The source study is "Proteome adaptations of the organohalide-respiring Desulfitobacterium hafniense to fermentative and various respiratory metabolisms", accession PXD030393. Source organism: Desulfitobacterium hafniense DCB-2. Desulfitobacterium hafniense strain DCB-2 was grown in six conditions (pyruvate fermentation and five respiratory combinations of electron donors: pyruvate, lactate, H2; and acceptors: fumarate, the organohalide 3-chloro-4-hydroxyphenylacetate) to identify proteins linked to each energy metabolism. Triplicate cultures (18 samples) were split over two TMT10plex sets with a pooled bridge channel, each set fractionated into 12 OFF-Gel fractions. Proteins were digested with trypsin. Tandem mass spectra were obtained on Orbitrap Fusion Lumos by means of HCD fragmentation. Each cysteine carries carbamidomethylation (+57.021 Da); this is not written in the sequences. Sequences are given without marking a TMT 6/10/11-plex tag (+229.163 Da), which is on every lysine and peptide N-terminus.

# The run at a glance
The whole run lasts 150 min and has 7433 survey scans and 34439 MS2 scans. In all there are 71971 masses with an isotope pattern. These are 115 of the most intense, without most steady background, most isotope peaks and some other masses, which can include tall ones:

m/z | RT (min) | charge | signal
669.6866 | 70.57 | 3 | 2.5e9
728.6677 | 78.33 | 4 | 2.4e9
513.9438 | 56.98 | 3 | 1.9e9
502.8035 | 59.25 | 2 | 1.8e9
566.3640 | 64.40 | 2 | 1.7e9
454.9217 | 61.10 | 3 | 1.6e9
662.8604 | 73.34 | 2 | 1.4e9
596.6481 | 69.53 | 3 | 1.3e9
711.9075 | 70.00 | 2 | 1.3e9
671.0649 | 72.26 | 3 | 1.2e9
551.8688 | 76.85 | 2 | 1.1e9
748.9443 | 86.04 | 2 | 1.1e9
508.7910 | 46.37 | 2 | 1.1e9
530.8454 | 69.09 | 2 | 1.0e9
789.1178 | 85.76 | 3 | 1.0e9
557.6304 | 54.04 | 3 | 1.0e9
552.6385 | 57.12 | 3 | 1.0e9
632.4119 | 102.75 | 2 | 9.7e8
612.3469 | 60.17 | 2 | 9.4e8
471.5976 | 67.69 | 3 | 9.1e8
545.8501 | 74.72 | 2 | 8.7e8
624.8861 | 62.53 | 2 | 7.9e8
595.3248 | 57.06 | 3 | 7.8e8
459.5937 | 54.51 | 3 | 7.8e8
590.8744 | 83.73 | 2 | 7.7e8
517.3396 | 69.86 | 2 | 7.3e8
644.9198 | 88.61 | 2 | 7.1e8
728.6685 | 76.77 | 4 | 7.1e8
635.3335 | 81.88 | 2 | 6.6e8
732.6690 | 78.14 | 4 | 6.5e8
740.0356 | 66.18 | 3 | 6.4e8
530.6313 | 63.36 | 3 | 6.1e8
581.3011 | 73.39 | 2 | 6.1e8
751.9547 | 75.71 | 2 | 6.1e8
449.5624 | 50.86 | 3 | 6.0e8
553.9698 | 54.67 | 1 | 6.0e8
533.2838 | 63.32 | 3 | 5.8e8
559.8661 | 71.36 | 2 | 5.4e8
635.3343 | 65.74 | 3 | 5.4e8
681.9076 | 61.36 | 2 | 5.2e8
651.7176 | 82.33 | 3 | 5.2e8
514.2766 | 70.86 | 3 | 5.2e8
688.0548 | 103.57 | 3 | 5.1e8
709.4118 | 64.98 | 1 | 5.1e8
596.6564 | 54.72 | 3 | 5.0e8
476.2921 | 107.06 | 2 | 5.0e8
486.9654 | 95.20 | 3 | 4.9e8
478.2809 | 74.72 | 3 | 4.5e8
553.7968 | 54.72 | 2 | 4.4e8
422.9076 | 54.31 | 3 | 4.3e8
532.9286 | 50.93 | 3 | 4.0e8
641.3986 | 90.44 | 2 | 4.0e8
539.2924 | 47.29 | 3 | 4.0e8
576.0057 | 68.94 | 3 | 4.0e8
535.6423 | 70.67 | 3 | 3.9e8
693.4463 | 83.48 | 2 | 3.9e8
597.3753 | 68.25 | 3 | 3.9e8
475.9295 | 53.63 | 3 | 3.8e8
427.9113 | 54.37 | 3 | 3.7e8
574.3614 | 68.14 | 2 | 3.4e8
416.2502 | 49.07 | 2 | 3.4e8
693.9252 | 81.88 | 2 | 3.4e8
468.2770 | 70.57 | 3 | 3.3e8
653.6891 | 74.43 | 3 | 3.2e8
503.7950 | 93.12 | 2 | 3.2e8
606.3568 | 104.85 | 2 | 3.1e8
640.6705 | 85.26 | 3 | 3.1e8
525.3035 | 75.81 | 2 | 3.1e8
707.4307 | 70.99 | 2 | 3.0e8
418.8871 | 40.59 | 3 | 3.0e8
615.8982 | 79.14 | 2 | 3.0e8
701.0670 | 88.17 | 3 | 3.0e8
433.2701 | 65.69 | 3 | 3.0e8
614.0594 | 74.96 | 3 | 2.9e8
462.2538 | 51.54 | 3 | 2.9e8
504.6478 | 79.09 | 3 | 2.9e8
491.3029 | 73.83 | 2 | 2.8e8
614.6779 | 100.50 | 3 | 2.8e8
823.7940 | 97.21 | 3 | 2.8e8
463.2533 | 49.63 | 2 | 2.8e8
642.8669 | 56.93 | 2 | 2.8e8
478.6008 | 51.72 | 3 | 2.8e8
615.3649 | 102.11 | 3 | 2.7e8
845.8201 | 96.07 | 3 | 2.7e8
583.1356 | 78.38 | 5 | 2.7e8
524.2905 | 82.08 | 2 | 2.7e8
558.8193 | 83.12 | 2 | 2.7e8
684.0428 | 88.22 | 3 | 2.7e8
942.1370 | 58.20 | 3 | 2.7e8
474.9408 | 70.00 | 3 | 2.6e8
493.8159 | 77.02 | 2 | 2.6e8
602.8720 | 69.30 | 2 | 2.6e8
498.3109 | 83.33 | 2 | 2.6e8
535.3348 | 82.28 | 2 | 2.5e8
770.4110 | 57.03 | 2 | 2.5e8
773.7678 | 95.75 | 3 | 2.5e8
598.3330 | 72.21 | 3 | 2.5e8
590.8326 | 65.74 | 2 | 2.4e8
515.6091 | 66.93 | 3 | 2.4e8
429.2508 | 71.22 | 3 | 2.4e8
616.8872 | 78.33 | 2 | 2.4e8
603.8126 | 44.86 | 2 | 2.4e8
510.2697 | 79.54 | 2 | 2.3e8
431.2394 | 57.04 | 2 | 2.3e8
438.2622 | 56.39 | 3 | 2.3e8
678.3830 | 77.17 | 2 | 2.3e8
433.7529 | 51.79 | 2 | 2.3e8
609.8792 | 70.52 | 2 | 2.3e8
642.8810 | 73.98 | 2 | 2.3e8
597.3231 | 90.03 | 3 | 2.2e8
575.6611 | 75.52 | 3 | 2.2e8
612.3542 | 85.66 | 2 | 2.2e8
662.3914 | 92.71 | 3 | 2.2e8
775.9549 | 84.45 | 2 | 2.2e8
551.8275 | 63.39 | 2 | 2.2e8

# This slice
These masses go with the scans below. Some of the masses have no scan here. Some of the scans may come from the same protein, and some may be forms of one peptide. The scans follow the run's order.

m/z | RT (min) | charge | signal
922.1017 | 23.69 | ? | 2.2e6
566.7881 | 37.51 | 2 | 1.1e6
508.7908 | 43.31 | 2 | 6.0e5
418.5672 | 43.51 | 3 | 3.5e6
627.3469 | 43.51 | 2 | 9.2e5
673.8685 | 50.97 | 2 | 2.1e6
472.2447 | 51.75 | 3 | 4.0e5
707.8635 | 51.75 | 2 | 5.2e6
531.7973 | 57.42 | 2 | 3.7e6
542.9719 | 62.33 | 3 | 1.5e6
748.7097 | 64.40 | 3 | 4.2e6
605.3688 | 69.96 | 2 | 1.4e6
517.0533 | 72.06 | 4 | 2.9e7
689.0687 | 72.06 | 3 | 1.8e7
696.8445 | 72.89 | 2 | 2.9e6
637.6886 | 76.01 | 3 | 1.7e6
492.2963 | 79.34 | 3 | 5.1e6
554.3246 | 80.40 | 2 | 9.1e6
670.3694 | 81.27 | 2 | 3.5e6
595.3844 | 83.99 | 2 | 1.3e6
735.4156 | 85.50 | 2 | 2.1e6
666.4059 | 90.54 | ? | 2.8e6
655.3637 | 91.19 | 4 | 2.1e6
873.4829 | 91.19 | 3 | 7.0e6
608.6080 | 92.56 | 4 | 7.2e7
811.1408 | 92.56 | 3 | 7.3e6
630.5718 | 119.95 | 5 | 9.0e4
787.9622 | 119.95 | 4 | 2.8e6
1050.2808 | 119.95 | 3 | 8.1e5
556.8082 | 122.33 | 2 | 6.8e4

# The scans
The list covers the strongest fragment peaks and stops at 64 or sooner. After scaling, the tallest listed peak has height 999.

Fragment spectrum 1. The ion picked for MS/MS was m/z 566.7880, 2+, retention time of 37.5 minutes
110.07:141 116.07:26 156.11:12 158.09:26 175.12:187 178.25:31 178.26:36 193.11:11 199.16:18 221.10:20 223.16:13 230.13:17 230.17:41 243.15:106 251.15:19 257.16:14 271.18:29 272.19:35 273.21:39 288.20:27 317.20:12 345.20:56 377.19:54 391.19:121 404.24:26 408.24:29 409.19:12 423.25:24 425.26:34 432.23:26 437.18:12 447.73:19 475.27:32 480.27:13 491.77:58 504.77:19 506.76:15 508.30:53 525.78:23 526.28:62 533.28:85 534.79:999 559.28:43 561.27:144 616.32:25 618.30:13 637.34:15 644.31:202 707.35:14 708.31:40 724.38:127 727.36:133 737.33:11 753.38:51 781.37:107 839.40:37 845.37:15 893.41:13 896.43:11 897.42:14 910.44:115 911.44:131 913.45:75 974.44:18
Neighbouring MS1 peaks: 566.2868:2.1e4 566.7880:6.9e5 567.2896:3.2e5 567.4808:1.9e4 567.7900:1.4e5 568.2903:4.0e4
Peptide call: DSEM[Oxidation]HIR, probability 99%
From: Putative competence-damage inducible protein (cinA, B8G081)
Labelled peaks: 110.07 -> imm H, 158.09 -> y(1)-NH3+, 175.12 -> y(1)+, 230.17 -> intact tag, 271.18 -> y(2)-NH3+, 288.20 -> y(2)+, 317.20 -> a(1)+, 345.20 -> b(1)+, 404.24 -> a(2)+, 408.24 -> y(3)-NH3+, 425.26 -> y(3)+, 432.23 -> b(2)+, 508.30 -> y(4)-CH4SO+, 533.28 -> a(3)+, 534.79 -> p-CH4SO++, 561.27 -> b(3)+, 637.34 -> y(5)-CH4SO+, 644.31 -> b(4)-CH4SO+, 708.31 -> b(4)+, 724.38 -> y(6)-CH4SO+, 781.37 -> b(5)-CH4SO+, 845.37 -> b(5)+

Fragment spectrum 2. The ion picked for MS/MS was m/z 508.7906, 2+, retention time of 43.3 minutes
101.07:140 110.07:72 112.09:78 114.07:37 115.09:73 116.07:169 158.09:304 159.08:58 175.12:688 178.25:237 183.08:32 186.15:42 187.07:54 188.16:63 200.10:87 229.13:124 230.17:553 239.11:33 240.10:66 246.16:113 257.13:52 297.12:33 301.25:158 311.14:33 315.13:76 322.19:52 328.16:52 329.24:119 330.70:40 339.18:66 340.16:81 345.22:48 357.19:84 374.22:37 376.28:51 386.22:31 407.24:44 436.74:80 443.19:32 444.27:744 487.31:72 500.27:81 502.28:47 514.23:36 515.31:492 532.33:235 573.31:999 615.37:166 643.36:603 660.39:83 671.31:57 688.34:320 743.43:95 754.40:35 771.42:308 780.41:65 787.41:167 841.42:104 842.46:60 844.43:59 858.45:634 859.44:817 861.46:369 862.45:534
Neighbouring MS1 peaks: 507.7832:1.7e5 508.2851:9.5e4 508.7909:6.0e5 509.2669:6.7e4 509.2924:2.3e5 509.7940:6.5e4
Peptide call: VDAQQAR, probability 99%
From: DNA topoisomerase 1 (topA, B8FRH3)
Labelled peaks: 101.07 -> imm Q, 112.09 -> imm R-NH3, 158.09 -> y(1)-NH3+, 159.08 -> DA-CO internal, 175.12 -> y(1)+, 187.07 -> DA internal, 200.10 -> AQ internal, 229.13 -> y(2)-NH3+, 230.17 -> intact tag, 246.16 -> y(2)+, 257.13 -> QQ internal, 301.25 -> a(1)+, 315.13 -> DAQ internal, 328.16 -> AQQ internal, 329.24 -> b(1)+, 357.19 -> y(3)-NH3+, 374.22 -> y(3)+, 443.19 -> DAQQ internal, 444.27 -> b(2)+, 487.31 -> a(3)+, 500.27 -> p-NH3++, 502.28 -> y(4)+, 515.31 -> b(3)+, 573.31 -> y(5)+, 615.37 -> a(4)+, 643.36 -> b(4)+, 671.31 -> y(6)-NH3+, 688.34 -> y(6)+, 743.43 -> a(5)+, 754.40 -> b(5)-NH3+, 771.42 -> b(5)+, 842.46 -> b(6)+

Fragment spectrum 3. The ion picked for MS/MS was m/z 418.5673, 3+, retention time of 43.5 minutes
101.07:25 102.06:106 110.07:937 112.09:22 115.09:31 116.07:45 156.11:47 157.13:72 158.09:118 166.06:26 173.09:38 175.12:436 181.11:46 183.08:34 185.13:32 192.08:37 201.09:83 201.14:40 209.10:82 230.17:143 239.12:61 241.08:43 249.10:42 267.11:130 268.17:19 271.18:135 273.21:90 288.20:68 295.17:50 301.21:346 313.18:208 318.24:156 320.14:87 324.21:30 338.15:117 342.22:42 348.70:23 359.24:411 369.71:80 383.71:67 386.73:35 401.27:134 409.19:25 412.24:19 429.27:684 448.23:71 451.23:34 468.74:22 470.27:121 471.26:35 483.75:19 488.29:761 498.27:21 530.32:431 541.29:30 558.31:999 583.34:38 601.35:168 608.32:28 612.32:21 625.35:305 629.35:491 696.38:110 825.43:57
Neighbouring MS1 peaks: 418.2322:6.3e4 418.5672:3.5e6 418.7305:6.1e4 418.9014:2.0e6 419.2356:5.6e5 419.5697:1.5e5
Peptide call: AQEAHEAIR, probability 99%
From: DNA topoisomerase 1 (topA, B8FRH3)
Labelled peaks: 101.07 -> imm Q, 102.06 -> imm E, 110.07 -> imm H, 112.09 -> imm R-NH3, 157.13 -> AI-CO internal, 158.09 -> y(1)-NH3+, 173.09 -> EA-CO internal, 175.12 -> y(1)+, 181.11 -> AH-CO internal, 183.08 -> EA-H2O internal, 185.13 -> AI internal, 201.09 -> EA internal, 209.10 -> AH internal, 230.17 -> intact tag, 239.12 -> HE-CO internal, 249.10 -> HE-H2O internal, 267.11 -> HE internal, 271.18 -> y(2)-NH3+, 273.21 -> a(1)+, 288.20 -> y(2)+, 301.21 -> b(1)+, 313.18 -> y(5)++, 320.14 -> EAH-H2O internal, 338.15 -> EAH internal, 342.22 -> y(3)-NH3+, 348.70 -> y(6)++, 359.24 -> y(3)+, 383.71 -> b(5)++, 401.27 -> a(2)+, 409.19 -> AHEA internal, 412.24 -> b(2)-NH3+, 429.27 -> b(2)+, 448.23 -> b(6)++, 451.23 -> HEAI internal, 468.74 -> y(8)-NH3++, 470.27 -> y(4)-H2O+, 471.26 -> y(4)-NH3+, 483.75 -> b(7)++, 488.29 -> y(4)+, 530.32 -> a(3)+, 541.29 -> b(3)-NH3+, 558.31 -> b(3)+, 601.35 -> a(4)+, 608.32 -> y(5)-NH3+, 612.32 -> b(4)-NH3+, 625.35 -> y(5)+, 629.35 -> b(4)+, 696.38 -> y(6)+, 825.43 -> y(7)+

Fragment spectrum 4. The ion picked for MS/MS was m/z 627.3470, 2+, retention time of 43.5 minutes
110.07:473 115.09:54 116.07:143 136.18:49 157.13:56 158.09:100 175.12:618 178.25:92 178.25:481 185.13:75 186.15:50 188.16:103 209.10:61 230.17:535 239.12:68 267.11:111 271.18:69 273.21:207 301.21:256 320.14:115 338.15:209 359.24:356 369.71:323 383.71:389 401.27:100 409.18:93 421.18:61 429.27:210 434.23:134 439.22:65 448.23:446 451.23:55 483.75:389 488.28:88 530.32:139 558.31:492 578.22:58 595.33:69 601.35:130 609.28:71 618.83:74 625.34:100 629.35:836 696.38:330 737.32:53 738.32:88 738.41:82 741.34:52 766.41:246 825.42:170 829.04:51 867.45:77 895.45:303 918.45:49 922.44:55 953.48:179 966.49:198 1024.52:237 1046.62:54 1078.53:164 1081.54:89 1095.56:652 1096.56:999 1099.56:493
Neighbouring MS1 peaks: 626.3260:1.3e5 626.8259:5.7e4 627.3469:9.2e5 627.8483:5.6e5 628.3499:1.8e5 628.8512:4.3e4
The same neutral mass as scan 3, in a different charge state and at about the same time. Shared peaks include scan 3's b(6)++, b(7)++, y(1)+, y(3)+, y(4)+, y(5)+, y(6)+ and y(7)+.
Peptide call: AQEAHEAIR, probability 99%
From: DNA topoisomerase 1 (topA, B8FRH3)
Labelled peaks: 110.07 -> imm H, 157.13 -> AI-CO internal, 158.09 -> y(1)-NH3+, 175.12 -> y(1)+, 185.13 -> AI internal, 209.10 -> AH internal, 230.17 -> intact tag, 239.12 -> HE-CO internal, 267.11 -> HE internal, 271.18 -> y(2)-NH3+, 273.21 -> a(1)+, 301.21 -> b(1)+, 320.14 -> EAH-H2O internal, 338.15 -> EAH internal, 359.24 -> y(3)+, 383.71 -> b(5)++, 401.27 -> a(2)+, 409.18 -> AHEA internal, 429.27 -> b(2)+, 439.22 -> b(6)-H2O++, 448.23 -> b(6)++, 451.23 -> HEAI internal, 483.75 -> b(7)++, 488.28 -> y(4)+, 530.32 -> a(3)+, 558.31 -> b(3)+, 601.35 -> a(4)+, 618.83 -> p-NH3++, 625.34 -> y(5)+, 629.35 -> b(4)+, 696.38 -> y(6)+, 738.41 -> a(5)+, 766.41 -> b(5)+, 825.42 -> y(7)+, 867.45 -> a(6)+, 895.45 -> b(6)+, 953.48 -> y(8)+, 966.49 -> b(7)+

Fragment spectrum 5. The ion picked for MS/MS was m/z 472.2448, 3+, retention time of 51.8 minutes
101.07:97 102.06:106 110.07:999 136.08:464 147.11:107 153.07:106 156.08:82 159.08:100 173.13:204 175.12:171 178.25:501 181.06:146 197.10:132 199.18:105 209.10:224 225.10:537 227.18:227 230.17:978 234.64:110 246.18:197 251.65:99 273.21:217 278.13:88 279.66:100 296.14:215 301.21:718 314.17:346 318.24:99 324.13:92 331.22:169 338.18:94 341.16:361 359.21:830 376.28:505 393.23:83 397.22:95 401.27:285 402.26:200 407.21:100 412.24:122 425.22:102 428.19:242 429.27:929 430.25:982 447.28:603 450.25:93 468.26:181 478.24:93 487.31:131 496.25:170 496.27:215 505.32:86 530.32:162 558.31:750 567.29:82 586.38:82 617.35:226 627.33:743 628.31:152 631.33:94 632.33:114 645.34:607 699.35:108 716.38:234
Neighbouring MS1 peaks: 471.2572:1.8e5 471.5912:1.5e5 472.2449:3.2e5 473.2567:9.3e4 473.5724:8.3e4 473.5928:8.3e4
Peptide call: EAQSAASLSHAN, probability 99%
From: non-specific serine/threonine protein kinase (Dhaf_3844, B8FS72)
Labelled peaks: 101.07 -> imm Q, 102.06 -> imm E, 110.07 -> imm H, 230.17 -> intact tag, 278.13 -> SHA-H2O internal, 296.14 -> SHA internal, 324.13 -> y(3)-NH3+, 331.22 -> a(1)+, 338.18 -> LSH internal, 341.16 -> y(3)+, 359.21 -> b(1)+, 402.26 -> a(2)+, 412.24 -> b(2)-H2O+, 425.22 -> SLSH internal, 428.19 -> y(4)+, 430.25 -> b(2)+, 530.32 -> a(3)+, 558.31 -> b(3)+, 617.35 -> a(4)+, 627.33 -> b(4)-H2O+, 628.31 -> y(6)+, 645.34 -> b(4)+, 699.35 -> y(7)+, 716.38 -> b(5)+

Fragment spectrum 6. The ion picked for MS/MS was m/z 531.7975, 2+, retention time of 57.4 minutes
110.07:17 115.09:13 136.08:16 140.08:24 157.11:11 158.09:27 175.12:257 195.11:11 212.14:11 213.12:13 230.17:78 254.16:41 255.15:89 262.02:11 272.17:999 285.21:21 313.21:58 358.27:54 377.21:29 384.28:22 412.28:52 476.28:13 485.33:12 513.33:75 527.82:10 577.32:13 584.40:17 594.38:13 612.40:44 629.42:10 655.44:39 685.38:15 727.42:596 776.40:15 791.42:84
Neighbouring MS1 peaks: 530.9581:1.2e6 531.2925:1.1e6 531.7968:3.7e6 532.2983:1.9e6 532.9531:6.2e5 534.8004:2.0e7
Peptide call: M[Oxidation]VTVDPR, probability 99%
From: Molybdopterin oxidoreductase (Dhaf_3471, B8FQ28)
Labelled peaks: 157.11 -> y(1)-H2O+, 158.09 -> y(1)-NH3+, 175.12 -> y(1)+, 230.17 -> intact tag, 254.16 -> y(2)-H2O+, 255.15 -> y(2)-NH3+, 272.17 -> y(2)+, 377.21 -> b(1)+, 412.28 -> b(2)-CH4SO+, 476.28 -> b(2)+, 513.33 -> b(3)-CH4SO+, 577.32 -> b(3)+, 612.40 -> b(4)-CH4SO+, 727.42 -> b(5)-CH4SO+, 791.42 -> b(5)+

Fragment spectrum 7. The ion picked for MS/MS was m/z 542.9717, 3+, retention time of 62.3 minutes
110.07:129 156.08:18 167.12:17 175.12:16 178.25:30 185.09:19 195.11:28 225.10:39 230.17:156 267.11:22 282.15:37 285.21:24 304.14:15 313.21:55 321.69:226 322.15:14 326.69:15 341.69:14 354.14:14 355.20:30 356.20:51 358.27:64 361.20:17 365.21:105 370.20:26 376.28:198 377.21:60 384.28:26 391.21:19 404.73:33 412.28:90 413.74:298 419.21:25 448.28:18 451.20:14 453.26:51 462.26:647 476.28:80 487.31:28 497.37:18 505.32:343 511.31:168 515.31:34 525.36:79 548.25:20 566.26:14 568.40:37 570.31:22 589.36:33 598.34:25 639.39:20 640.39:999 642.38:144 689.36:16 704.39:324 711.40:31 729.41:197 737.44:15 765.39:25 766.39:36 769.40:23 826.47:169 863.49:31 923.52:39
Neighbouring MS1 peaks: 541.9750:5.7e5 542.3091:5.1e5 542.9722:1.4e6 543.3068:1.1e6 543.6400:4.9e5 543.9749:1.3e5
Peptide call: M[Oxidation]VLDPPSHEK, probability 99%
From: Putative competence-damage inducible protein (cinA, B8G081)
Labelled peaks: 110.07 -> imm H, 167.12 -> PP-CO internal, 185.09 -> PS internal, 195.11 -> PP internal, 225.10 -> SH internal, 230.17 -> intact tag, 267.11 -> HE internal, 282.15 -> PPS internal, 304.14 -> PSH-H2O internal, 321.69 -> y(3)++, 322.15 -> PSH internal, 354.14 -> SHE internal, 356.20 -> y(4)-H2O++, 358.27 -> y(1)-H2O+, 365.21 -> y(4)++, 376.28 -> y(1)+, 377.21 -> b(1)+, 404.73 -> y(5)-H2O++, 412.28 -> b(2)-CH4SO+, 413.74 -> y(5)++, 419.21 -> PPSH internal, 448.28 -> a(2)+, 451.20 -> PSHE internal, 453.26 -> y(6)-H2O++, 462.26 -> y(6)++, 476.28 -> b(2)+, 487.31 -> y(2)-H2O+, 505.32 -> y(2)+, 525.36 -> b(3)-CH4SO+, 548.25 -> PPSHE internal, 589.36 -> b(3)+, 640.39 -> b(4)-CH4SO+, 642.38 -> y(3)+, 704.39 -> b(4)+, 711.40 -> y(4)-H2O+, 729.41 -> y(4)+, 737.44 -> b(5)-CH4SO+, 826.47 -> y(5)+, 923.52 -> y(6)+

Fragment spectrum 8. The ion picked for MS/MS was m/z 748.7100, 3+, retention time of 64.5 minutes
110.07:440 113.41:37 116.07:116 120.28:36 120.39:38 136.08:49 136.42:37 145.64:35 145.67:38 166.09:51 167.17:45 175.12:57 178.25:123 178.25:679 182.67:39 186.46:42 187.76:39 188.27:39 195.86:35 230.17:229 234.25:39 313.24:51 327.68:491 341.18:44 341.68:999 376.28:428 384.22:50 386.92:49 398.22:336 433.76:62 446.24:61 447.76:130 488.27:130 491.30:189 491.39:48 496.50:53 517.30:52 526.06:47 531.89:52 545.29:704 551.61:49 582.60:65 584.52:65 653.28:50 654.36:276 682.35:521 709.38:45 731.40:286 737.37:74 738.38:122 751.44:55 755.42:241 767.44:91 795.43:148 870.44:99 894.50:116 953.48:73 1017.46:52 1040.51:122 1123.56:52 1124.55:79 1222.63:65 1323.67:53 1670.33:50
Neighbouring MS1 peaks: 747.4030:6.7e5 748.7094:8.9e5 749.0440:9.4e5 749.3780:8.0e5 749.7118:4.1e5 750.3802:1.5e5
Peptide call: NGSGHLVVM[Oxidation]SM[Oxidation]DTYDK, probability 99%
From: Prevent-host-death family protein (Dhaf_4491, B8FWJ4)
Labelled peaks: 110.07 -> imm H, 136.08 -> imm Y, 230.17 -> intact tag, 341.68 -> b(5)++, 376.28 -> y(1)+, 398.22 -> b(6)++, 447.76 -> b(7)++, 488.27 -> b(3)+, 491.30 -> y(2)+, 517.30 -> a(4)+, 545.29 -> b(4)+, 654.36 -> y(3)+, 682.35 -> b(5)+, 755.42 -> y(4)+, 767.44 -> a(6)+, 795.43 -> b(6)+, 870.44 -> y(5)+, 894.50 -> b(7)+, 953.48 -> y(6)-CH4SO+, 1040.51 -> y(7)-CH4SO+

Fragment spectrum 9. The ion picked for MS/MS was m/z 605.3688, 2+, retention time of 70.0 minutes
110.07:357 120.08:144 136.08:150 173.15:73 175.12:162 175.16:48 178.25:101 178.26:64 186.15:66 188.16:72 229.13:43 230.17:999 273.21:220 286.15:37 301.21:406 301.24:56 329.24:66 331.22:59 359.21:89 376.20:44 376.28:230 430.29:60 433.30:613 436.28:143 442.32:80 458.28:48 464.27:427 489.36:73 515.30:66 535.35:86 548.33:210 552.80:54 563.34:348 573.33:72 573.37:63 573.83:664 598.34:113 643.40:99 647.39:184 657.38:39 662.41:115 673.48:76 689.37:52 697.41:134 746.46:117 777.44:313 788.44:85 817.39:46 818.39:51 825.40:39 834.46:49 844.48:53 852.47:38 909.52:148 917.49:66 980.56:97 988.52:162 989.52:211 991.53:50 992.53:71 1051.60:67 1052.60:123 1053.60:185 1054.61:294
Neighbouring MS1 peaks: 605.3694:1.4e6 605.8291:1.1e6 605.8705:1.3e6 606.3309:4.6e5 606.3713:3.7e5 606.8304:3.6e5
Peptide call: AYVVDGK, probability 99%
From: Molybdopterin oxidoreductase (Dhaf_3471, B8FQ28)
Labelled peaks: 136.08 -> imm Y, 230.17 -> intact tag, 273.21 -> a(1)+, 301.21 -> b(1)+, 376.28 -> y(1)+, 433.30 -> y(2)+, 436.28 -> a(2)+, 464.27 -> b(2)+, 535.35 -> a(3)+, 548.33 -> y(3)+, 563.34 -> b(3)+, 647.39 -> y(4)+, 662.41 -> b(4)+, 746.46 -> y(5)+, 777.44 -> b(5)+, 834.46 -> b(6)+, 909.52 -> y(6)+

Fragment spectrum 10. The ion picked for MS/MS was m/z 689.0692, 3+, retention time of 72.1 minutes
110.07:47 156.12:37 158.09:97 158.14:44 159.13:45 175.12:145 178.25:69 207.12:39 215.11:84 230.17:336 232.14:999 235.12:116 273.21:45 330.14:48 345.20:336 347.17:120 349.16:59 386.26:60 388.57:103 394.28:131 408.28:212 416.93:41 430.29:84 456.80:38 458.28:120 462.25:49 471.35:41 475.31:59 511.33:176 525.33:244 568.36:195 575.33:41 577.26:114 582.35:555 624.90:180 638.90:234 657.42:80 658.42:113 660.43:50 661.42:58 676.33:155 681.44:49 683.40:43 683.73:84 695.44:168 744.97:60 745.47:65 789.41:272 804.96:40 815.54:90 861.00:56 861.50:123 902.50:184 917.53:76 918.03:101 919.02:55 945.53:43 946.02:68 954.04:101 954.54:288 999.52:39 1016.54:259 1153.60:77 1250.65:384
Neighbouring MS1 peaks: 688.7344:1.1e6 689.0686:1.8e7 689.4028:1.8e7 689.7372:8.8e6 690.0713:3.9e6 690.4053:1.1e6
Peptide call: DIKPHNILVTEDGR, probability 99%
From: non-specific serine/threonine protein kinase (Dhaf_3844, B8FS72)
Labelled peaks: 110.07 -> imm H, 158.09 -> y(1)-NH3+, 175.12 -> y(1)+, 207.12 -> PH-CO internal, 215.11 -> y(2)-NH3+, 230.17 -> intact tag, 232.14 -> y(2)+, 235.12 -> PH internal, 330.14 -> y(3)-NH3+, 345.20 -> b(1)+, 347.17 -> y(3)+, 349.16 -> PHN internal, 408.28 -> b(3)++, 430.29 -> a(2)+, 456.80 -> b(4)++, 458.28 -> b(2)+, 462.25 -> PHNI internal, 471.35 -> IK internal, 525.33 -> b(5)++, 575.33 -> PHNIL internal, 577.26 -> y(5)+, 582.35 -> b(6)++, 638.90 -> b(7)++, 676.33 -> y(6)+, 683.40 -> p-NH3+++, 683.73 -> p-NH3+++ 13C, 695.44 -> b(8)++, 744.97 -> b(9)++, 745.47 -> b(9)++ 13C, 789.41 -> y(7)+, 815.54 -> b(3)+, 861.00 -> y(13)++, 902.50 -> y(8)+, 917.53 -> b(12)++, 918.03 -> b(12)++ 13C, 999.52 -> y(9)-NH3+, 1016.54 -> y(9)+, 1153.60 -> y(10)+, 1250.65 -> y(11)+

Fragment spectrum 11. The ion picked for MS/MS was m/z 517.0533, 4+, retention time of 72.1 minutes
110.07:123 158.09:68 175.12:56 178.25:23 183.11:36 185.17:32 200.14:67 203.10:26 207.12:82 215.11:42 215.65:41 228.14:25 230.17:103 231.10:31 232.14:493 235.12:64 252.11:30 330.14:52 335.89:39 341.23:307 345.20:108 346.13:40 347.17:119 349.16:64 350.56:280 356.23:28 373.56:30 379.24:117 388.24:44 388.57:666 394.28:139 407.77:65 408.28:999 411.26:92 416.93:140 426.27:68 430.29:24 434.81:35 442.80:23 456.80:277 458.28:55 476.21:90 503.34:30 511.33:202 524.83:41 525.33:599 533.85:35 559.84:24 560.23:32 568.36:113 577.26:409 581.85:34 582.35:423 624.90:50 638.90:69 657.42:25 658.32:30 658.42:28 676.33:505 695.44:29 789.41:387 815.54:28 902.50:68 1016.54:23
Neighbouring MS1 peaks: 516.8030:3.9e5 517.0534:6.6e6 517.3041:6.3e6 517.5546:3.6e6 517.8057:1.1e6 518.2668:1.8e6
Same neutral mass as scan 10, in a different charge state and at about the same time. Recurring here: scan 10's y(1)+, y(2)+, y(3)+, y(5)+, y(6)+, y(7)+, y(8)+ and y(9)+.
Peptide call: DIKPHNILVTEDGR, probability 99%
From: non-specific serine/threonine protein kinase (Dhaf_3844, B8FS72)
Labelled peaks: 110.07 -> imm H, 158.09 -> y(1)-NH3+, 175.12 -> y(1)+, 200.14 -> NI-CO internal, 203.10 -> TE-CO internal, 207.12 -> PH-CO internal, 215.11 -> y(2)-NH3+, 228.14 -> NI internal, 230.17 -> intact tag, 231.10 -> TE internal, 232.14 -> y(2)+, 235.12 -> PH internal, 252.11 -> HN internal, 330.14 -> y(3)-NH3+, 345.20 -> b(1)+, 346.13 -> TED internal, 347.17 -> y(3)+, 349.16 -> PHN internal, 350.56 -> b(5)+++, 388.57 -> b(6)+++, 408.28 -> b(3)++, 426.27 -> b(7)+++, 430.29 -> a(2)+, 456.80 -> b(4)++, 458.28 -> b(2)+, 476.21 -> y(4)+, 525.33 -> b(5)++, 560.23 -> y(5)-NH3+, 577.26 -> y(5)+, 582.35 -> b(6)++, 638.90 -> b(7)++, 658.32 -> y(6)-H2O+, 676.33 -> y(6)+, 695.44 -> b(8)++, 789.41 -> y(7)+, 815.54 -> b(3)+, 902.50 -> y(8)+, 1016.54 -> y(9)+

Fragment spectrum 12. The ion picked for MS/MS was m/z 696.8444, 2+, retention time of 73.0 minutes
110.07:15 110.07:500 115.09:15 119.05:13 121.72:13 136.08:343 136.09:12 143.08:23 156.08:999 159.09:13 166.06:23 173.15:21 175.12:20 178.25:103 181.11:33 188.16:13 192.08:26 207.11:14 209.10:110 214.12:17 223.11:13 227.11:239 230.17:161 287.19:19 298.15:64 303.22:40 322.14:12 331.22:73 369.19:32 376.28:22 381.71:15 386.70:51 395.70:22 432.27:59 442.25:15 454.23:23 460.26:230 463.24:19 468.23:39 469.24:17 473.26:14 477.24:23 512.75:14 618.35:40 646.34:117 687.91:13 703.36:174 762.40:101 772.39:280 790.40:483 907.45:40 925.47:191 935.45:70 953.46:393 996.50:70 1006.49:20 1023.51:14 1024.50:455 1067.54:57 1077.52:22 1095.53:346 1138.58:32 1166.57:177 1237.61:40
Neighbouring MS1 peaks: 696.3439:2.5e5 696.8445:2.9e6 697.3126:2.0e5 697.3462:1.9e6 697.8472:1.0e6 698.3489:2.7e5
Peptide call: TEWGSYAAAAH, probability 99%
From: Molybdopterin oxidoreductase (Dhaf_3471, B8FQ28)
Labelled peaks: 110.07 -> imm H, 115.09 -> AA-CO internal, 136.08 -> imm Y, 143.08 -> AA internal, 156.08 -> y(1)+, 159.09 -> imm W, 209.10 -> y(2)-H2O+, 214.12 -> AAA internal, 227.11 -> y(2)+, 230.17 -> intact tag, 298.15 -> y(3)+, 303.22 -> a(1)+, 322.14 -> SYA internal, 331.22 -> b(1)+, 369.19 -> y(4)+, 432.27 -> a(2)+, 442.25 -> b(2)-H2O+, 460.26 -> b(2)+, 618.35 -> a(3)+, 646.34 -> b(3)+, 703.36 -> b(4)+, 762.40 -> a(5)+, 772.39 -> b(5)-H2O+, 790.40 -> b(5)+, 925.47 -> a(6)+, 935.45 -> b(6)-H2O+, 953.46 -> b(6)+, 996.50 -> a(7)+, 1006.49 -> b(7)-H2O+, 1024.50 -> b(7)+, 1067.54 -> a(8)+, 1077.52 -> b(8)-H2O+, 1095.53 -> b(8)+, 1138.58 -> a(9)+, 1166.57 -> b(9)+, 1237.61 -> b(10)+

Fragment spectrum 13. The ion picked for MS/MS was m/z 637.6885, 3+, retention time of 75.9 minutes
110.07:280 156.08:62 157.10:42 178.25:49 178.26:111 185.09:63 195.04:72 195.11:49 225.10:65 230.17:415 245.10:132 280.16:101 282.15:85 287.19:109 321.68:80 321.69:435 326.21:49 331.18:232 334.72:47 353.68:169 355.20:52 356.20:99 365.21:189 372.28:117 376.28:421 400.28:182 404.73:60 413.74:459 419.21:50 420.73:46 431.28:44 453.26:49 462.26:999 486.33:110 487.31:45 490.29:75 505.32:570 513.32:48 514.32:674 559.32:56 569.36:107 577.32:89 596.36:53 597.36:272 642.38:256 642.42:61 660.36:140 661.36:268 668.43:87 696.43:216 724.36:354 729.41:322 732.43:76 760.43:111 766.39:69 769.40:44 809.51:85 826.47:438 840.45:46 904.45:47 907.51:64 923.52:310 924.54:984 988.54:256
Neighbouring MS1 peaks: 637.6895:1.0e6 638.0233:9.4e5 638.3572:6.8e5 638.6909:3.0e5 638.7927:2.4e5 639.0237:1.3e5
Against scan 7, this peptide measures about 284.15 Da heavier. The peaks in common include scan 7's y(3)+, y(3)++, y(4)+, y(4)++, y(5)+, y(5)++, y(6)+ and y(6)++. Moved by the same mass: scan 7's b(1)+ to 661.36 (b(4)+ here), b(2)+ to 760.43 (b(5)+ here), b(4)+ to 988.54 (b(7)+ here).
Peptide call: GLNM[Oxidation]VLDPPSHEK, probability 99%
From: Putative competence-damage inducible protein (cinA, B8G081)
Labelled peaks: 110.07 -> imm H, 157.10 -> PS-CO internal, 185.09 -> PS internal, 195.11 -> PP internal, 225.10 -> SH internal, 230.17 -> intact tag, 282.15 -> PPS internal, 287.19 -> b(1)+, 321.69 -> y(3)++, 356.20 -> y(4)-H2O++, 365.21 -> y(4)++, 372.28 -> a(2)+, 376.28 -> y(1)+, 400.28 -> b(2)+, 404.73 -> y(5)-H2O++, 413.74 -> y(5)++, 419.21 -> PPSH internal, 453.26 -> y(6)-H2O++, 462.26 -> y(6)++, 486.33 -> a(3)+, 487.31 -> y(2)-H2O+, 505.32 -> y(2)+, 514.32 -> b(3)+, 597.36 -> b(4)-CH4SO+, 642.38 -> y(3)+, 661.36 -> b(4)+, 696.43 -> b(5)-CH4SO+, 729.41 -> y(4)+, 732.43 -> a(5)+, 760.43 -> b(5)+, 809.51 -> b(6)-CH4SO+, 826.47 -> y(5)+, 923.52 -> y(6)+, 924.54 -> b(7)-CH4SO+, 988.54 -> b(7)+

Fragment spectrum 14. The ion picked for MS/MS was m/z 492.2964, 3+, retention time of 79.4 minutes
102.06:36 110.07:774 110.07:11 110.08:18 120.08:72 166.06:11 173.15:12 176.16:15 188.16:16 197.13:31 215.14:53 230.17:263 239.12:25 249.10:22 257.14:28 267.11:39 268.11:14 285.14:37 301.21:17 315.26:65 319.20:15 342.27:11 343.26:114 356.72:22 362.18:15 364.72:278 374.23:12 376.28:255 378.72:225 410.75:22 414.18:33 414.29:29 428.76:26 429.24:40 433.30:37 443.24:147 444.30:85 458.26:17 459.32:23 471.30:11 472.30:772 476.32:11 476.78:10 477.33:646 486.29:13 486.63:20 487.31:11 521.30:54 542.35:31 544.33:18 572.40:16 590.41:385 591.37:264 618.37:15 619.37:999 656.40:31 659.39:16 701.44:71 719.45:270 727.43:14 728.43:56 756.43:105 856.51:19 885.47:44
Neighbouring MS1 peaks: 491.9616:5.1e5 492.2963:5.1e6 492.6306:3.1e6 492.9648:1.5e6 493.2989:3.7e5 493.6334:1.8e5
Peptide call: IEFHEITK, probability 99%
From: DNA topoisomerase 1 (topA, B8FRH3)
Labelled peaks: 102.06 -> imm E, 110.07 -> imm H, 120.08 -> imm F, 197.13 -> IT-H2O internal, 215.14 -> IT internal, 230.17 -> intact tag, 239.12 -> HE-CO internal, 249.10 -> HE-H2O internal, 257.14 -> FH-CO internal, 267.11 -> HE internal, 285.14 -> FH internal, 315.26 -> a(1)+, 343.26 -> b(1)+, 376.28 -> y(1)+, 378.72 -> b(4)++, 414.18 -> EFH internal, 428.76 -> y(5)++, 443.24 -> b(5)++, 444.30 -> a(2)+, 459.32 -> y(2)-H2O+, 472.30 -> b(2)+, 477.33 -> y(2)+, 486.29 -> p-H2O+++, 486.63 -> p-H2O+++ 13C, 572.40 -> y(3)-H2O+, 590.41 -> y(3)+, 591.37 -> a(3)+, 619.37 -> b(3)+, 701.44 -> y(4)-H2O+, 719.45 -> y(4)+, 728.43 -> a(4)+, 756.43 -> b(4)+, 856.51 -> y(5)+, 885.47 -> b(5)+

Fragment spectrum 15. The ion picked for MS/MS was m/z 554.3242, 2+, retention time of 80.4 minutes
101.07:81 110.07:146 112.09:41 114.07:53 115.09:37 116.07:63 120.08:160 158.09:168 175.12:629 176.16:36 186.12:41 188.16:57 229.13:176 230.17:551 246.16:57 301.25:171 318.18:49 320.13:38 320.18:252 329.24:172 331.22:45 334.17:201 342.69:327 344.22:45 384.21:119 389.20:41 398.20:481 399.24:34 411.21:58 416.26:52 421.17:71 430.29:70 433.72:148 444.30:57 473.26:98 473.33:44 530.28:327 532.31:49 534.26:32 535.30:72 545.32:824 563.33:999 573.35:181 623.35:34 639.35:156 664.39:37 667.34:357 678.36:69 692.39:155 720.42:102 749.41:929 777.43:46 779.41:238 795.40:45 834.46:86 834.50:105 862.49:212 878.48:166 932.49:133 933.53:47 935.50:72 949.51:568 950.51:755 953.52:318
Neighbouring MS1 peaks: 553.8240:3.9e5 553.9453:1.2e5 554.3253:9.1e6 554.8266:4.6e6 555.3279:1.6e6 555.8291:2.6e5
Peptide call: VTDFGIAR, probability 99%
From: non-specific serine/threonine protein kinase (Dhaf_3844, B8FS72)
Labelled peaks: 112.09 -> imm R-NH3, 120.08 -> imm F, 158.09 -> y(1)-NH3+, 175.12 -> y(1)+, 229.13 -> y(2)-NH3+, 230.17 -> intact tag, 246.16 -> y(2)+, 301.25 -> a(1)+, 318.18 -> FGI internal, 320.13 -> DFG internal, 329.24 -> b(1)+, 399.24 -> y(4)-NH3+, 416.26 -> y(4)+, 421.17 -> TDFG internal, 430.29 -> b(2)+, 545.32 -> b(3)+, 563.33 -> y(5)+, 664.39 -> a(4)+, 678.36 -> y(6)+, 692.39 -> b(4)+, 749.41 -> b(5)+, 779.41 -> y(7)+, 834.50 -> a(6)+, 862.49 -> b(6)+, 933.53 -> b(7)+

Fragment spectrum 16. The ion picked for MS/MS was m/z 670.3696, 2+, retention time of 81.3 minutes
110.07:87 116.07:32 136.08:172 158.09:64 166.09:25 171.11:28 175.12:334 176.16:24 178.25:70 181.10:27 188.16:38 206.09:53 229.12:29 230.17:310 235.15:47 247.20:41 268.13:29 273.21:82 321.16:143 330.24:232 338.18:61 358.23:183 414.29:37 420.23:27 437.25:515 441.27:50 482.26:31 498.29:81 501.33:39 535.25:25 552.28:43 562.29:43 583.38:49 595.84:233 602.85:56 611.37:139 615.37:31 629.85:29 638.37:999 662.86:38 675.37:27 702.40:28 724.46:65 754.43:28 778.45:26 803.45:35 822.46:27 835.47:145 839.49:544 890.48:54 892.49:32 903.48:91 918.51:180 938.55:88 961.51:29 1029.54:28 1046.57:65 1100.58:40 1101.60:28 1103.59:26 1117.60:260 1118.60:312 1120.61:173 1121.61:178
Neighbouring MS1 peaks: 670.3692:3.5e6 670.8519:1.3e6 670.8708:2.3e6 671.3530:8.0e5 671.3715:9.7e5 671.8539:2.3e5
Peptide call: QM[Oxidation]GLLDVYR, probability 99%
From: Prevent-host-death family protein (Dhaf_4491, B8FWJ4)
Labelled peaks: 136.08 -> imm Y, 158.09 -> y(1)-NH3+, 175.12 -> y(1)+, 230.17 -> intact tag, 268.13 -> y(4)-NH3++, 321.16 -> y(2)-NH3+, 330.24 -> a(1)+, 338.18 -> y(2)+, 358.23 -> b(1)+, 420.23 -> y(3)-NH3+, 437.25 -> y(3)+, 441.27 -> b(2)-CH4SO+, 498.29 -> b(3)-CH4SO+, 535.25 -> y(4)-NH3+, 552.28 -> y(4)+, 562.29 -> b(3)+, 611.37 -> b(4)-CH4SO+, 638.37 -> p-CH4SO++, 675.37 -> b(4)+, 724.46 -> b(5)-CH4SO+, 778.45 -> y(6)+, 835.47 -> y(7)+, 839.49 -> b(6)-CH4SO+, 903.48 -> b(6)+, 918.51 -> y(8)-CH4SO+, 938.55 -> b(7)-CH4SO+

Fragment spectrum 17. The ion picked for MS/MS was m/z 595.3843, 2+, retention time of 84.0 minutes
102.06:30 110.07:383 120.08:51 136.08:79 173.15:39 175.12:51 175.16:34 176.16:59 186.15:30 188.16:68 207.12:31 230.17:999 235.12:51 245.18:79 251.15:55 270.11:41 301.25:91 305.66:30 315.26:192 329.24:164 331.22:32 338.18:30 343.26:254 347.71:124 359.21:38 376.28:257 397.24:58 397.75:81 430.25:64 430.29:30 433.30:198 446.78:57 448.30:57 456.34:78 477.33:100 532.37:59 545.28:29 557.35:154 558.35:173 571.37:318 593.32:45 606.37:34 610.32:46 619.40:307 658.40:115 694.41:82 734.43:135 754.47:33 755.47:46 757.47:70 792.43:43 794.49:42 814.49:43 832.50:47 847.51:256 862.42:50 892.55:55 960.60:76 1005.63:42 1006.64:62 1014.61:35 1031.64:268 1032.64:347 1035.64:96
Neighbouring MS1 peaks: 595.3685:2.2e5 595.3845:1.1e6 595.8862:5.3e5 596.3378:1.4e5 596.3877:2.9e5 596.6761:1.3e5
Peptide call: ILDSVGK, probability 99%
From: Branched-chain amino acid transport system carrier protein (Dhaf_2270, B8FSU0)
Labelled peaks: 230.17 -> intact tag, 315.26 -> a(1)+, 343.26 -> b(1)+, 376.28 -> y(1)+, 433.30 -> y(2)+, 456.34 -> b(2)+, 532.37 -> y(3)+, 571.37 -> b(3)+, 619.40 -> y(4)+, 658.40 -> b(4)+, 734.43 -> y(5)+, 757.47 -> b(5)+, 814.49 -> b(6)+, 847.51 -> y(6)+

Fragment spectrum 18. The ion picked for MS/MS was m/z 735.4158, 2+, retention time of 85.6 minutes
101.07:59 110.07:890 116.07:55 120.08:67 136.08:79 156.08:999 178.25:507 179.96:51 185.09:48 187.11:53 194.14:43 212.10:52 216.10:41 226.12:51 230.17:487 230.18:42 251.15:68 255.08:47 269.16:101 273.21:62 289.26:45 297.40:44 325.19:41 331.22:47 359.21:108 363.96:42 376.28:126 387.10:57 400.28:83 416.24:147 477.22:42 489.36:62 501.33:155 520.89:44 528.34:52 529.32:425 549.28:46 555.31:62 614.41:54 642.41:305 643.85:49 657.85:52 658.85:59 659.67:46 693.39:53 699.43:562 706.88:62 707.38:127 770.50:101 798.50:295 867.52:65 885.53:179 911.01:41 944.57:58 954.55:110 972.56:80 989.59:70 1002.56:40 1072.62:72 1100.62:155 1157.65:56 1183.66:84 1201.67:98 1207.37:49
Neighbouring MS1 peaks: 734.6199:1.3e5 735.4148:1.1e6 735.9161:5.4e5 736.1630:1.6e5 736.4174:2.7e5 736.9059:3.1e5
Peptide call: EGLLGVSSQTLH, probability 99%
From: Putative competence-damage inducible protein (cinA, B8G081)
Labelled peaks: 101.07 -> imm Q, 110.07 -> imm H, 156.08 -> y(1)+, 187.11 -> VS internal, 216.10 -> SQ internal, 230.17 -> intact tag, 251.15 -> y(2)-H2O+, 269.16 -> y(2)+, 331.22 -> a(1)+, 359.21 -> b(1)+, 416.24 -> b(2)+, 501.33 -> a(3)+, 529.32 -> b(3)+, 614.41 -> a(4)+, 642.41 -> b(4)+, 699.43 -> b(5)+, 770.50 -> a(6)+, 798.50 -> b(6)+, 867.52 -> b(7)-H2O+, 885.53 -> b(7)+, 944.57 -> a(8)+, 954.55 -> b(8)-H2O+, 972.56 -> b(8)+, 1072.62 -> a(9)+, 1100.62 -> b(9)+, 1183.66 -> b(10)-H2O+, 1201.67 -> b(10)+

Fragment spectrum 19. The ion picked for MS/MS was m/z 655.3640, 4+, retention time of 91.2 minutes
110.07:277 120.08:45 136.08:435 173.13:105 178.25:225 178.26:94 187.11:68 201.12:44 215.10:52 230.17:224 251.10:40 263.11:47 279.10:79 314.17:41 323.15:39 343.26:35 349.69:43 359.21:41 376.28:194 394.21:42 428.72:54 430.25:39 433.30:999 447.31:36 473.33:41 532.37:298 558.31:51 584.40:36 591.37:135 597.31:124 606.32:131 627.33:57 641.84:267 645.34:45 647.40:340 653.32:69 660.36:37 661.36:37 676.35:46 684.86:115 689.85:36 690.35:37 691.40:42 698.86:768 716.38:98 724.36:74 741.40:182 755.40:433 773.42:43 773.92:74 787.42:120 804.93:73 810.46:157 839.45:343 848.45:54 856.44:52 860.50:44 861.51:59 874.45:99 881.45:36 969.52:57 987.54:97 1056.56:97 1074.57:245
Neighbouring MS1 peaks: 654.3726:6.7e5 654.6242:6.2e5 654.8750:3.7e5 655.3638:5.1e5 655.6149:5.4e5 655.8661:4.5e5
Relative to scan 5, this peptide measures about 1203.71 Da heavier. Recurring here: that scan's b(1)+, b(2)+, b(3)+, b(4)+ and b(5)+.
Peptide call: EAQSAASLSHANIVSIYDVGK, probability 99%
From: non-specific serine/threonine protein kinase (Dhaf_3844, B8FS72)
Labelled peaks: 110.07 -> imm H, 136.08 -> imm Y, 173.13 -> SL-CO internal, 187.11 -> VS internal, 201.12 -> SL internal, 215.10 -> DV internal, 230.17 -> intact tag, 251.10 -> YD-CO internal, 279.10 -> YD internal, 323.15 -> HAN internal, 359.21 -> b(1)+, 376.28 -> y(1)+, 430.25 -> b(2)+, 433.30 -> y(2)+, 532.37 -> y(3)+, 558.31 -> b(3)+, 597.31 -> b(10)-H2O++, 606.32 -> b(10)++, 627.33 -> b(4)-H2O+, 641.84 -> b(11)++, 645.34 -> b(4)+, 647.40 -> y(4)+, 689.85 -> b(12)-H2O++, 690.35 -> b(12)-NH3++, 698.86 -> b(12)++, 716.38 -> b(5)+, 755.40 -> b(13)++, 787.42 -> b(6)+, 804.93 -> b(14)++, 810.46 -> y(5)+, 839.45 -> b(15)-H2O++, 848.45 -> b(15)++, 856.44 -> b(7)-H2O+, 874.45 -> b(7)+, 969.52 -> b(8)-H2O+, 987.54 -> b(8)+, 1056.56 -> b(9)-H2O+, 1074.57 -> b(9)+

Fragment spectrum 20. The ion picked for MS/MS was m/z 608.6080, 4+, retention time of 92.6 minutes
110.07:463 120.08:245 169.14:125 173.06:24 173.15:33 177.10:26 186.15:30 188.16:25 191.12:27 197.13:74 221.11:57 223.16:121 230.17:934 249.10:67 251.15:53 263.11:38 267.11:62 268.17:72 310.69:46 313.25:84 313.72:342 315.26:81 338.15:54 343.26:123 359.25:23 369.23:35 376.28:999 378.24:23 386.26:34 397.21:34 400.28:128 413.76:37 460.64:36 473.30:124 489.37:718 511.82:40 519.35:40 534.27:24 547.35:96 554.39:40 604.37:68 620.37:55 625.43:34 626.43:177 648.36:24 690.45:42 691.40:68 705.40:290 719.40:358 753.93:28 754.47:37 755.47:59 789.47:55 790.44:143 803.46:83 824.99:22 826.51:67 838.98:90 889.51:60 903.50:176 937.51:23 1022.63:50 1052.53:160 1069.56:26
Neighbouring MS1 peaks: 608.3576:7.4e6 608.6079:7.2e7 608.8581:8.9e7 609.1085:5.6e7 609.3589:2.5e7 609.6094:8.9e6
Peptide call: LGFGDAFDKPVAEHIK, probability 99%
From: Molybdopterin oxidoreductase (Dhaf_3471, B8FQ28)
Labelled peaks: 110.07 -> imm H, 120.08 -> imm F, 169.14 -> PV-CO internal, 173.06 -> GD internal, 197.13 -> PV internal, 223.16 -> HI-CO internal, 230.17 -> intact tag, 249.10 -> EH-H2O internal, 251.15 -> HI internal, 263.11 -> FD internal, 267.11 -> EH internal, 268.17 -> PVA internal, 313.72 -> y(3)++, 315.26 -> a(1)+, 338.15 -> AEH internal, 343.26 -> b(1)+, 359.25 -> y(1)-NH3+, 369.23 -> y(4)-H2O++, 376.28 -> y(1)+, 378.24 -> y(4)++, 397.21 -> PVAE internal, 400.28 -> b(2)+, 413.76 -> y(5)++, 460.64 -> y(8)+++, 473.30 -> DK internal, 489.37 -> y(2)+, 511.82 -> y(7)++, 519.35 -> a(3)+, 534.27 -> PVAEH internal, 547.35 -> b(3)+, 554.39 -> KPV internal, 604.37 -> b(4)+, 620.37 -> FDK internal, 625.43 -> KPVA internal, 626.43 -> y(3)+, 648.36 -> b(14)+++, 690.45 -> y(8)++, 691.40 -> a(5)+, 705.40 -> b(9)++, 719.40 -> b(5)+, 753.93 -> b(10)++, 755.47 -> y(4)+, 790.44 -> b(6)+, 803.46 -> b(11)++, 826.51 -> y(5)+, 838.98 -> b(12)++, 903.50 -> b(13)++, 937.51 -> b(7)+, 1022.63 -> y(7)+, 1052.53 -> b(8)+

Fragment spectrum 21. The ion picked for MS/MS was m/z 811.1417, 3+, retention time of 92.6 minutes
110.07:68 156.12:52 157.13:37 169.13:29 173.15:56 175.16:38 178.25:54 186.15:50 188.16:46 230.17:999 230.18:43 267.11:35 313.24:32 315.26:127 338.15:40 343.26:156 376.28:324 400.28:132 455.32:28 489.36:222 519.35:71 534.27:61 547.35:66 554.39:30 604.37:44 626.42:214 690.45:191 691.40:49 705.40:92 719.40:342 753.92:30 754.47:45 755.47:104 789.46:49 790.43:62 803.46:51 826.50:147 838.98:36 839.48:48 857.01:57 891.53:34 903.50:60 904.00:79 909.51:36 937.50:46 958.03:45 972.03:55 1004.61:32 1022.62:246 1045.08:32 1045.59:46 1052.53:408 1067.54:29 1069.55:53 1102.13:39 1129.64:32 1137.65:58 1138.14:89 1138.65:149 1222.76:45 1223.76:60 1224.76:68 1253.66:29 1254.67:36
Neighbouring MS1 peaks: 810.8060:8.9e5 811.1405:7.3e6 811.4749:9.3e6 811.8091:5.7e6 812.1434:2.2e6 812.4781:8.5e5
The same neutral mass as scan 20, at another charge and at about the same time. Shared peaks include scan 20's b(13)++, y(1)+, y(2)+, y(3)+, y(4)+, y(5)+, y(7)+ and y(8)++.
Peptide call: LGFGDAFDKPVAEHIK, probability 99%
From: Molybdopterin oxidoreductase (Dhaf_3471, B8FQ28)
Labelled peaks: 110.07 -> imm H, 230.17 -> intact tag, 267.11 -> EH internal, 315.26 -> a(1)+, 338.15 -> AEH internal, 343.26 -> b(1)+, 376.28 -> y(1)+, 400.28 -> b(2)+, 455.32 -> KP internal, 489.36 -> y(2)+, 519.35 -> a(3)+, 534.27 -> PVAEH internal, 547.35 -> b(3)+, 554.39 -> KPV internal, 604.37 -> b(4)+, 626.42 -> y(3)+, 690.45 -> y(8)++, 691.40 -> a(5)+, 705.40 -> b(9)++, 719.40 -> b(5)+, 753.92 -> b(10)++, 755.47 -> y(4)+, 790.43 -> b(6)+, 803.46 -> b(11)++, 826.50 -> y(5)+, 838.98 -> b(12)++, 839.48 -> b(12)++ 13C, 857.01 -> y(11)++, 903.50 -> b(13)++, 904.00 -> b(13)++ 13C, 909.51 -> a(7)+, 937.50 -> b(7)+, 972.03 -> b(14)++, 1004.61 -> y(7)-H2O+, 1022.62 -> y(7)+, 1045.08 -> y(15)++, 1045.59 -> y(15)++ 13C, 1052.53 -> b(8)+

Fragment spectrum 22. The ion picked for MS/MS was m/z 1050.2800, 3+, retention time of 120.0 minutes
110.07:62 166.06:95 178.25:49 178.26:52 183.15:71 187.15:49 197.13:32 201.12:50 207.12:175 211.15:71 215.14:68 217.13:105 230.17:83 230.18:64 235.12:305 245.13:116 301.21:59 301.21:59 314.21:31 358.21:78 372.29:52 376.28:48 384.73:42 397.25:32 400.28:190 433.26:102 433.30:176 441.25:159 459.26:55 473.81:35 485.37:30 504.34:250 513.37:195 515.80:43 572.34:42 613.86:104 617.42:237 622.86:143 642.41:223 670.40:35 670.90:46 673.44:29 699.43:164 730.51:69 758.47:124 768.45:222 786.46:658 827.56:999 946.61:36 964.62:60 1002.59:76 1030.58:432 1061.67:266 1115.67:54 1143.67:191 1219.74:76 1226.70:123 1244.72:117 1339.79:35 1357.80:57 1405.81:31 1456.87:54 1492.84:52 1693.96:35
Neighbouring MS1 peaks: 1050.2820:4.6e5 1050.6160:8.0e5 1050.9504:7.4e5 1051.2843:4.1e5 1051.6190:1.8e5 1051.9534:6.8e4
Peptide call: AVIEGSPFITLVTVSADGTPHPIIAGK, probability 99%
From: Pyridoxamine 5'-phosphate oxidase-related FMN-binding (Dhaf_0013, B8FXX7)
Labelled peaks: 110.07 -> imm H, 183.15 -> PI-CO internal, 187.15 -> IT-CO internal, 197.13 -> IT-H2O internal, 201.12 -> VT internal, 207.12 -> PH-CO internal, 211.15 -> PI internal, 215.14 -> IT internal, 217.13 -> PF-CO internal, 230.17 -> intact tag, 235.12 -> PH internal, 245.13 -> PF internal, 301.21 -> b(1)+, 314.21 -> TLV internal, 358.21 -> PFI internal, 372.29 -> a(2)+, 376.28 -> y(1)+, 400.28 -> b(2)+, 433.30 -> y(2)+, 459.26 -> PFIT internal, 485.37 -> a(3)+, 504.34 -> y(3)+, 513.37 -> b(3)+, 617.42 -> y(4)+, 642.41 -> b(4)+, 699.43 -> b(5)+, 730.51 -> y(5)+, 758.47 -> a(6)+, 768.45 -> b(6)-H2O+, 786.46 -> b(6)+, 827.56 -> y(6)+, 964.62 -> y(7)+, 1002.59 -> a(8)+, 1030.58 -> b(8)+, 1061.67 -> y(8)+, 1115.67 -> a(9)+, 1143.67 -> b(9)+, 1219.74 -> y(10)+, 1226.70 -> b(10)-H2O+, 1244.72 -> b(10)+, 1339.79 -> b(11)-H2O+, 1357.80 -> b(11)+, 1405.81 -> y(12)+, 1456.87 -> b(12)+, 1492.84 -> y(13)+

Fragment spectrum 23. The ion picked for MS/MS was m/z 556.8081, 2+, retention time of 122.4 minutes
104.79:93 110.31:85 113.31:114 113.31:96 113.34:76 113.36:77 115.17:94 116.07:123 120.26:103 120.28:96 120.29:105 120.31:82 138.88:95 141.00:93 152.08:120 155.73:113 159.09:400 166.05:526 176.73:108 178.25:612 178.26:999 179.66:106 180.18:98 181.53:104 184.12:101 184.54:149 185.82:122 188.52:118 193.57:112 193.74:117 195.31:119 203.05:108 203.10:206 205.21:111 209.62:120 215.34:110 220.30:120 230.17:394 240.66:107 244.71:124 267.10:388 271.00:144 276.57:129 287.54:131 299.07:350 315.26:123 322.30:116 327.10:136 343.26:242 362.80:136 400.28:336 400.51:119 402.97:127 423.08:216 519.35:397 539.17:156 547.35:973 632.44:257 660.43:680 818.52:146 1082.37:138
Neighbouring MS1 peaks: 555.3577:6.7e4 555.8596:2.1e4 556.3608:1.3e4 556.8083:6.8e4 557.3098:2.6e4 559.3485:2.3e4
Peptide call: IGFLWTM[Oxidation], probability 99%
From: Molybdopterin oxidoreductase (Dhaf_3471, B8FQ28)
Labelled peaks: 159.09 -> imm W, 166.05 -> y(1)+, 203.10 -> y(2)-CH4SO+, 230.17 -> intact tag, 267.10 -> y(2)+, 315.26 -> a(1)+, 343.26 -> b(1)+, 400.28 -> b(2)+, 519.35 -> a(3)+, 547.35 -> b(3)+, 632.44 -> a(4)+, 660.43 -> b(4)+

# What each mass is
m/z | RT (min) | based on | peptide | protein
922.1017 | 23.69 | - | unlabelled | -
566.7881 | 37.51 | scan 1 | DSEM[Oxidation]HIR | cinA
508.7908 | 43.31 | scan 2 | VDAQQAR | topA
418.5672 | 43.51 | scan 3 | AQEAHEAIR | topA
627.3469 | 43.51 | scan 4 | AQEAHEAIR | topA
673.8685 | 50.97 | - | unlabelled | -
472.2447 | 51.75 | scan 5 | EAQSAASLSHAN | non-specific serine/threonine protein kinase (B8FS72)
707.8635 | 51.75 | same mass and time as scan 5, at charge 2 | EAQSAASLSHAN | non-specific serine/threonine protein kinase (B8FS72)
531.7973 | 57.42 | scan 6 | M[Oxidation]VTVDPR | Molybdopterin oxidoreductase (B8FQ28)
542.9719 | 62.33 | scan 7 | M[Oxidation]VLDPPSHEK | cinA
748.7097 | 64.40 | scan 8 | NGSGHLVVM[Oxidation]SM[Oxidation]DTYDK | Prevent-host-death family protein (B8FWJ4)
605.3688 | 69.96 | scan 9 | AYVVDGK | Molybdopterin oxidoreductase (B8FQ28)
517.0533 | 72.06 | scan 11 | DIKPHNILVTEDGR | non-specific serine/threonine protein kinase (B8FS72)
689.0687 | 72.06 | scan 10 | DIKPHNILVTEDGR | non-specific serine/threonine protein kinase (B8FS72)
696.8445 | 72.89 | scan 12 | TEWGSYAAAAH | Molybdopterin oxidoreductase (B8FQ28)
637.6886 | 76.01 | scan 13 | GLNM[Oxidation]VLDPPSHEK | cinA
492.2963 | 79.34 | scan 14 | IEFHEITK | topA
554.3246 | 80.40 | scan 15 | VTDFGIAR | non-specific serine/threonine protein kinase (B8FS72)
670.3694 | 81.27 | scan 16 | QM[Oxidation]GLLDVYR | Prevent-host-death family protein (B8FWJ4)
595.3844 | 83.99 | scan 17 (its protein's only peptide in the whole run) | ILDSVGK | Branched-chain amino acid transport system carrier protein (B8FSU0) (rests on one peptide)
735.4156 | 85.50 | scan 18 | EGLLGVSSQTLH | cinA
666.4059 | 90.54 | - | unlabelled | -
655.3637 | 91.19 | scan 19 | EAQSAASLSHANIVSIYDVGK | non-specific serine/threonine protein kinase (B8FS72)
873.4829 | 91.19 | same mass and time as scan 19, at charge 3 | EAQSAASLSHANIVSIYDVGK | non-specific serine/threonine protein kinase (B8FS72)
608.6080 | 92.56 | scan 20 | LGFGDAFDKPVAEHIK | Molybdopterin oxidoreductase (B8FQ28)
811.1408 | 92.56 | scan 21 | LGFGDAFDKPVAEHIK | Molybdopterin oxidoreductase (B8FQ28)
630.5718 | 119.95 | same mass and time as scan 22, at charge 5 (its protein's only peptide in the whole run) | AVIEGSPFITLVTVSADGTPHPIIAGK | Pyridoxamine 5'-phosphate oxidase-related FMN-binding (B8FXX7) (rests on one peptide)
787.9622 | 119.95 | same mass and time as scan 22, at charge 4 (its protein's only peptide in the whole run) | AVIEGSPFITLVTVSADGTPHPIIAGK | Pyridoxamine 5'-phosphate oxidase-related FMN-binding (B8FXX7) (rests on one peptide)
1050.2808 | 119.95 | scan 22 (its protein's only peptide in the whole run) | AVIEGSPFITLVTVSADGTPHPIIAGK | Pyridoxamine 5'-phosphate oxidase-related FMN-binding (B8FXX7) (rests on one peptide)
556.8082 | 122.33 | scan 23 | IGFLWTM[Oxidation] | Molybdopterin oxidoreductase (B8FQ28)

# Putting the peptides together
- Scans 1, 7, 13 and 18: 4 peptides of Putative competence-damage inducible protein (cinA, B8G081). These scans cover residues 86-98, 215-221 and 311-322 of its 415 residues.
- Scans 2, 3, 4 and 14: 3 peptides of DNA topoisomerase 1 (topA, B8FRH3). These scans cover residues 108-115, 133-139 and 340-348 of its 696 residues.
- Scans 5, 10, 11, 15 and 19: 4 peptides of non-specific serine/threonine protein kinase (Dhaf_3844, B8FS72). These scans cover residues 57-77, 132-145 and 148-155 of its 579 residues.
- Scans 6, 9, 12, 20, 21 and 23: 5 peptides of Molybdopterin oxidoreductase (Dhaf_3471, B8FQ28). These scans cover residues 68-74, 240-246, 403-413, 475-481 and 570-585 of its 778 residues.
- Scans 8 and 16: 2 peptides of Prevent-host-death family protein (Dhaf_4491, B8FWJ4). These scans cover residues 32-56 of its 87 residues.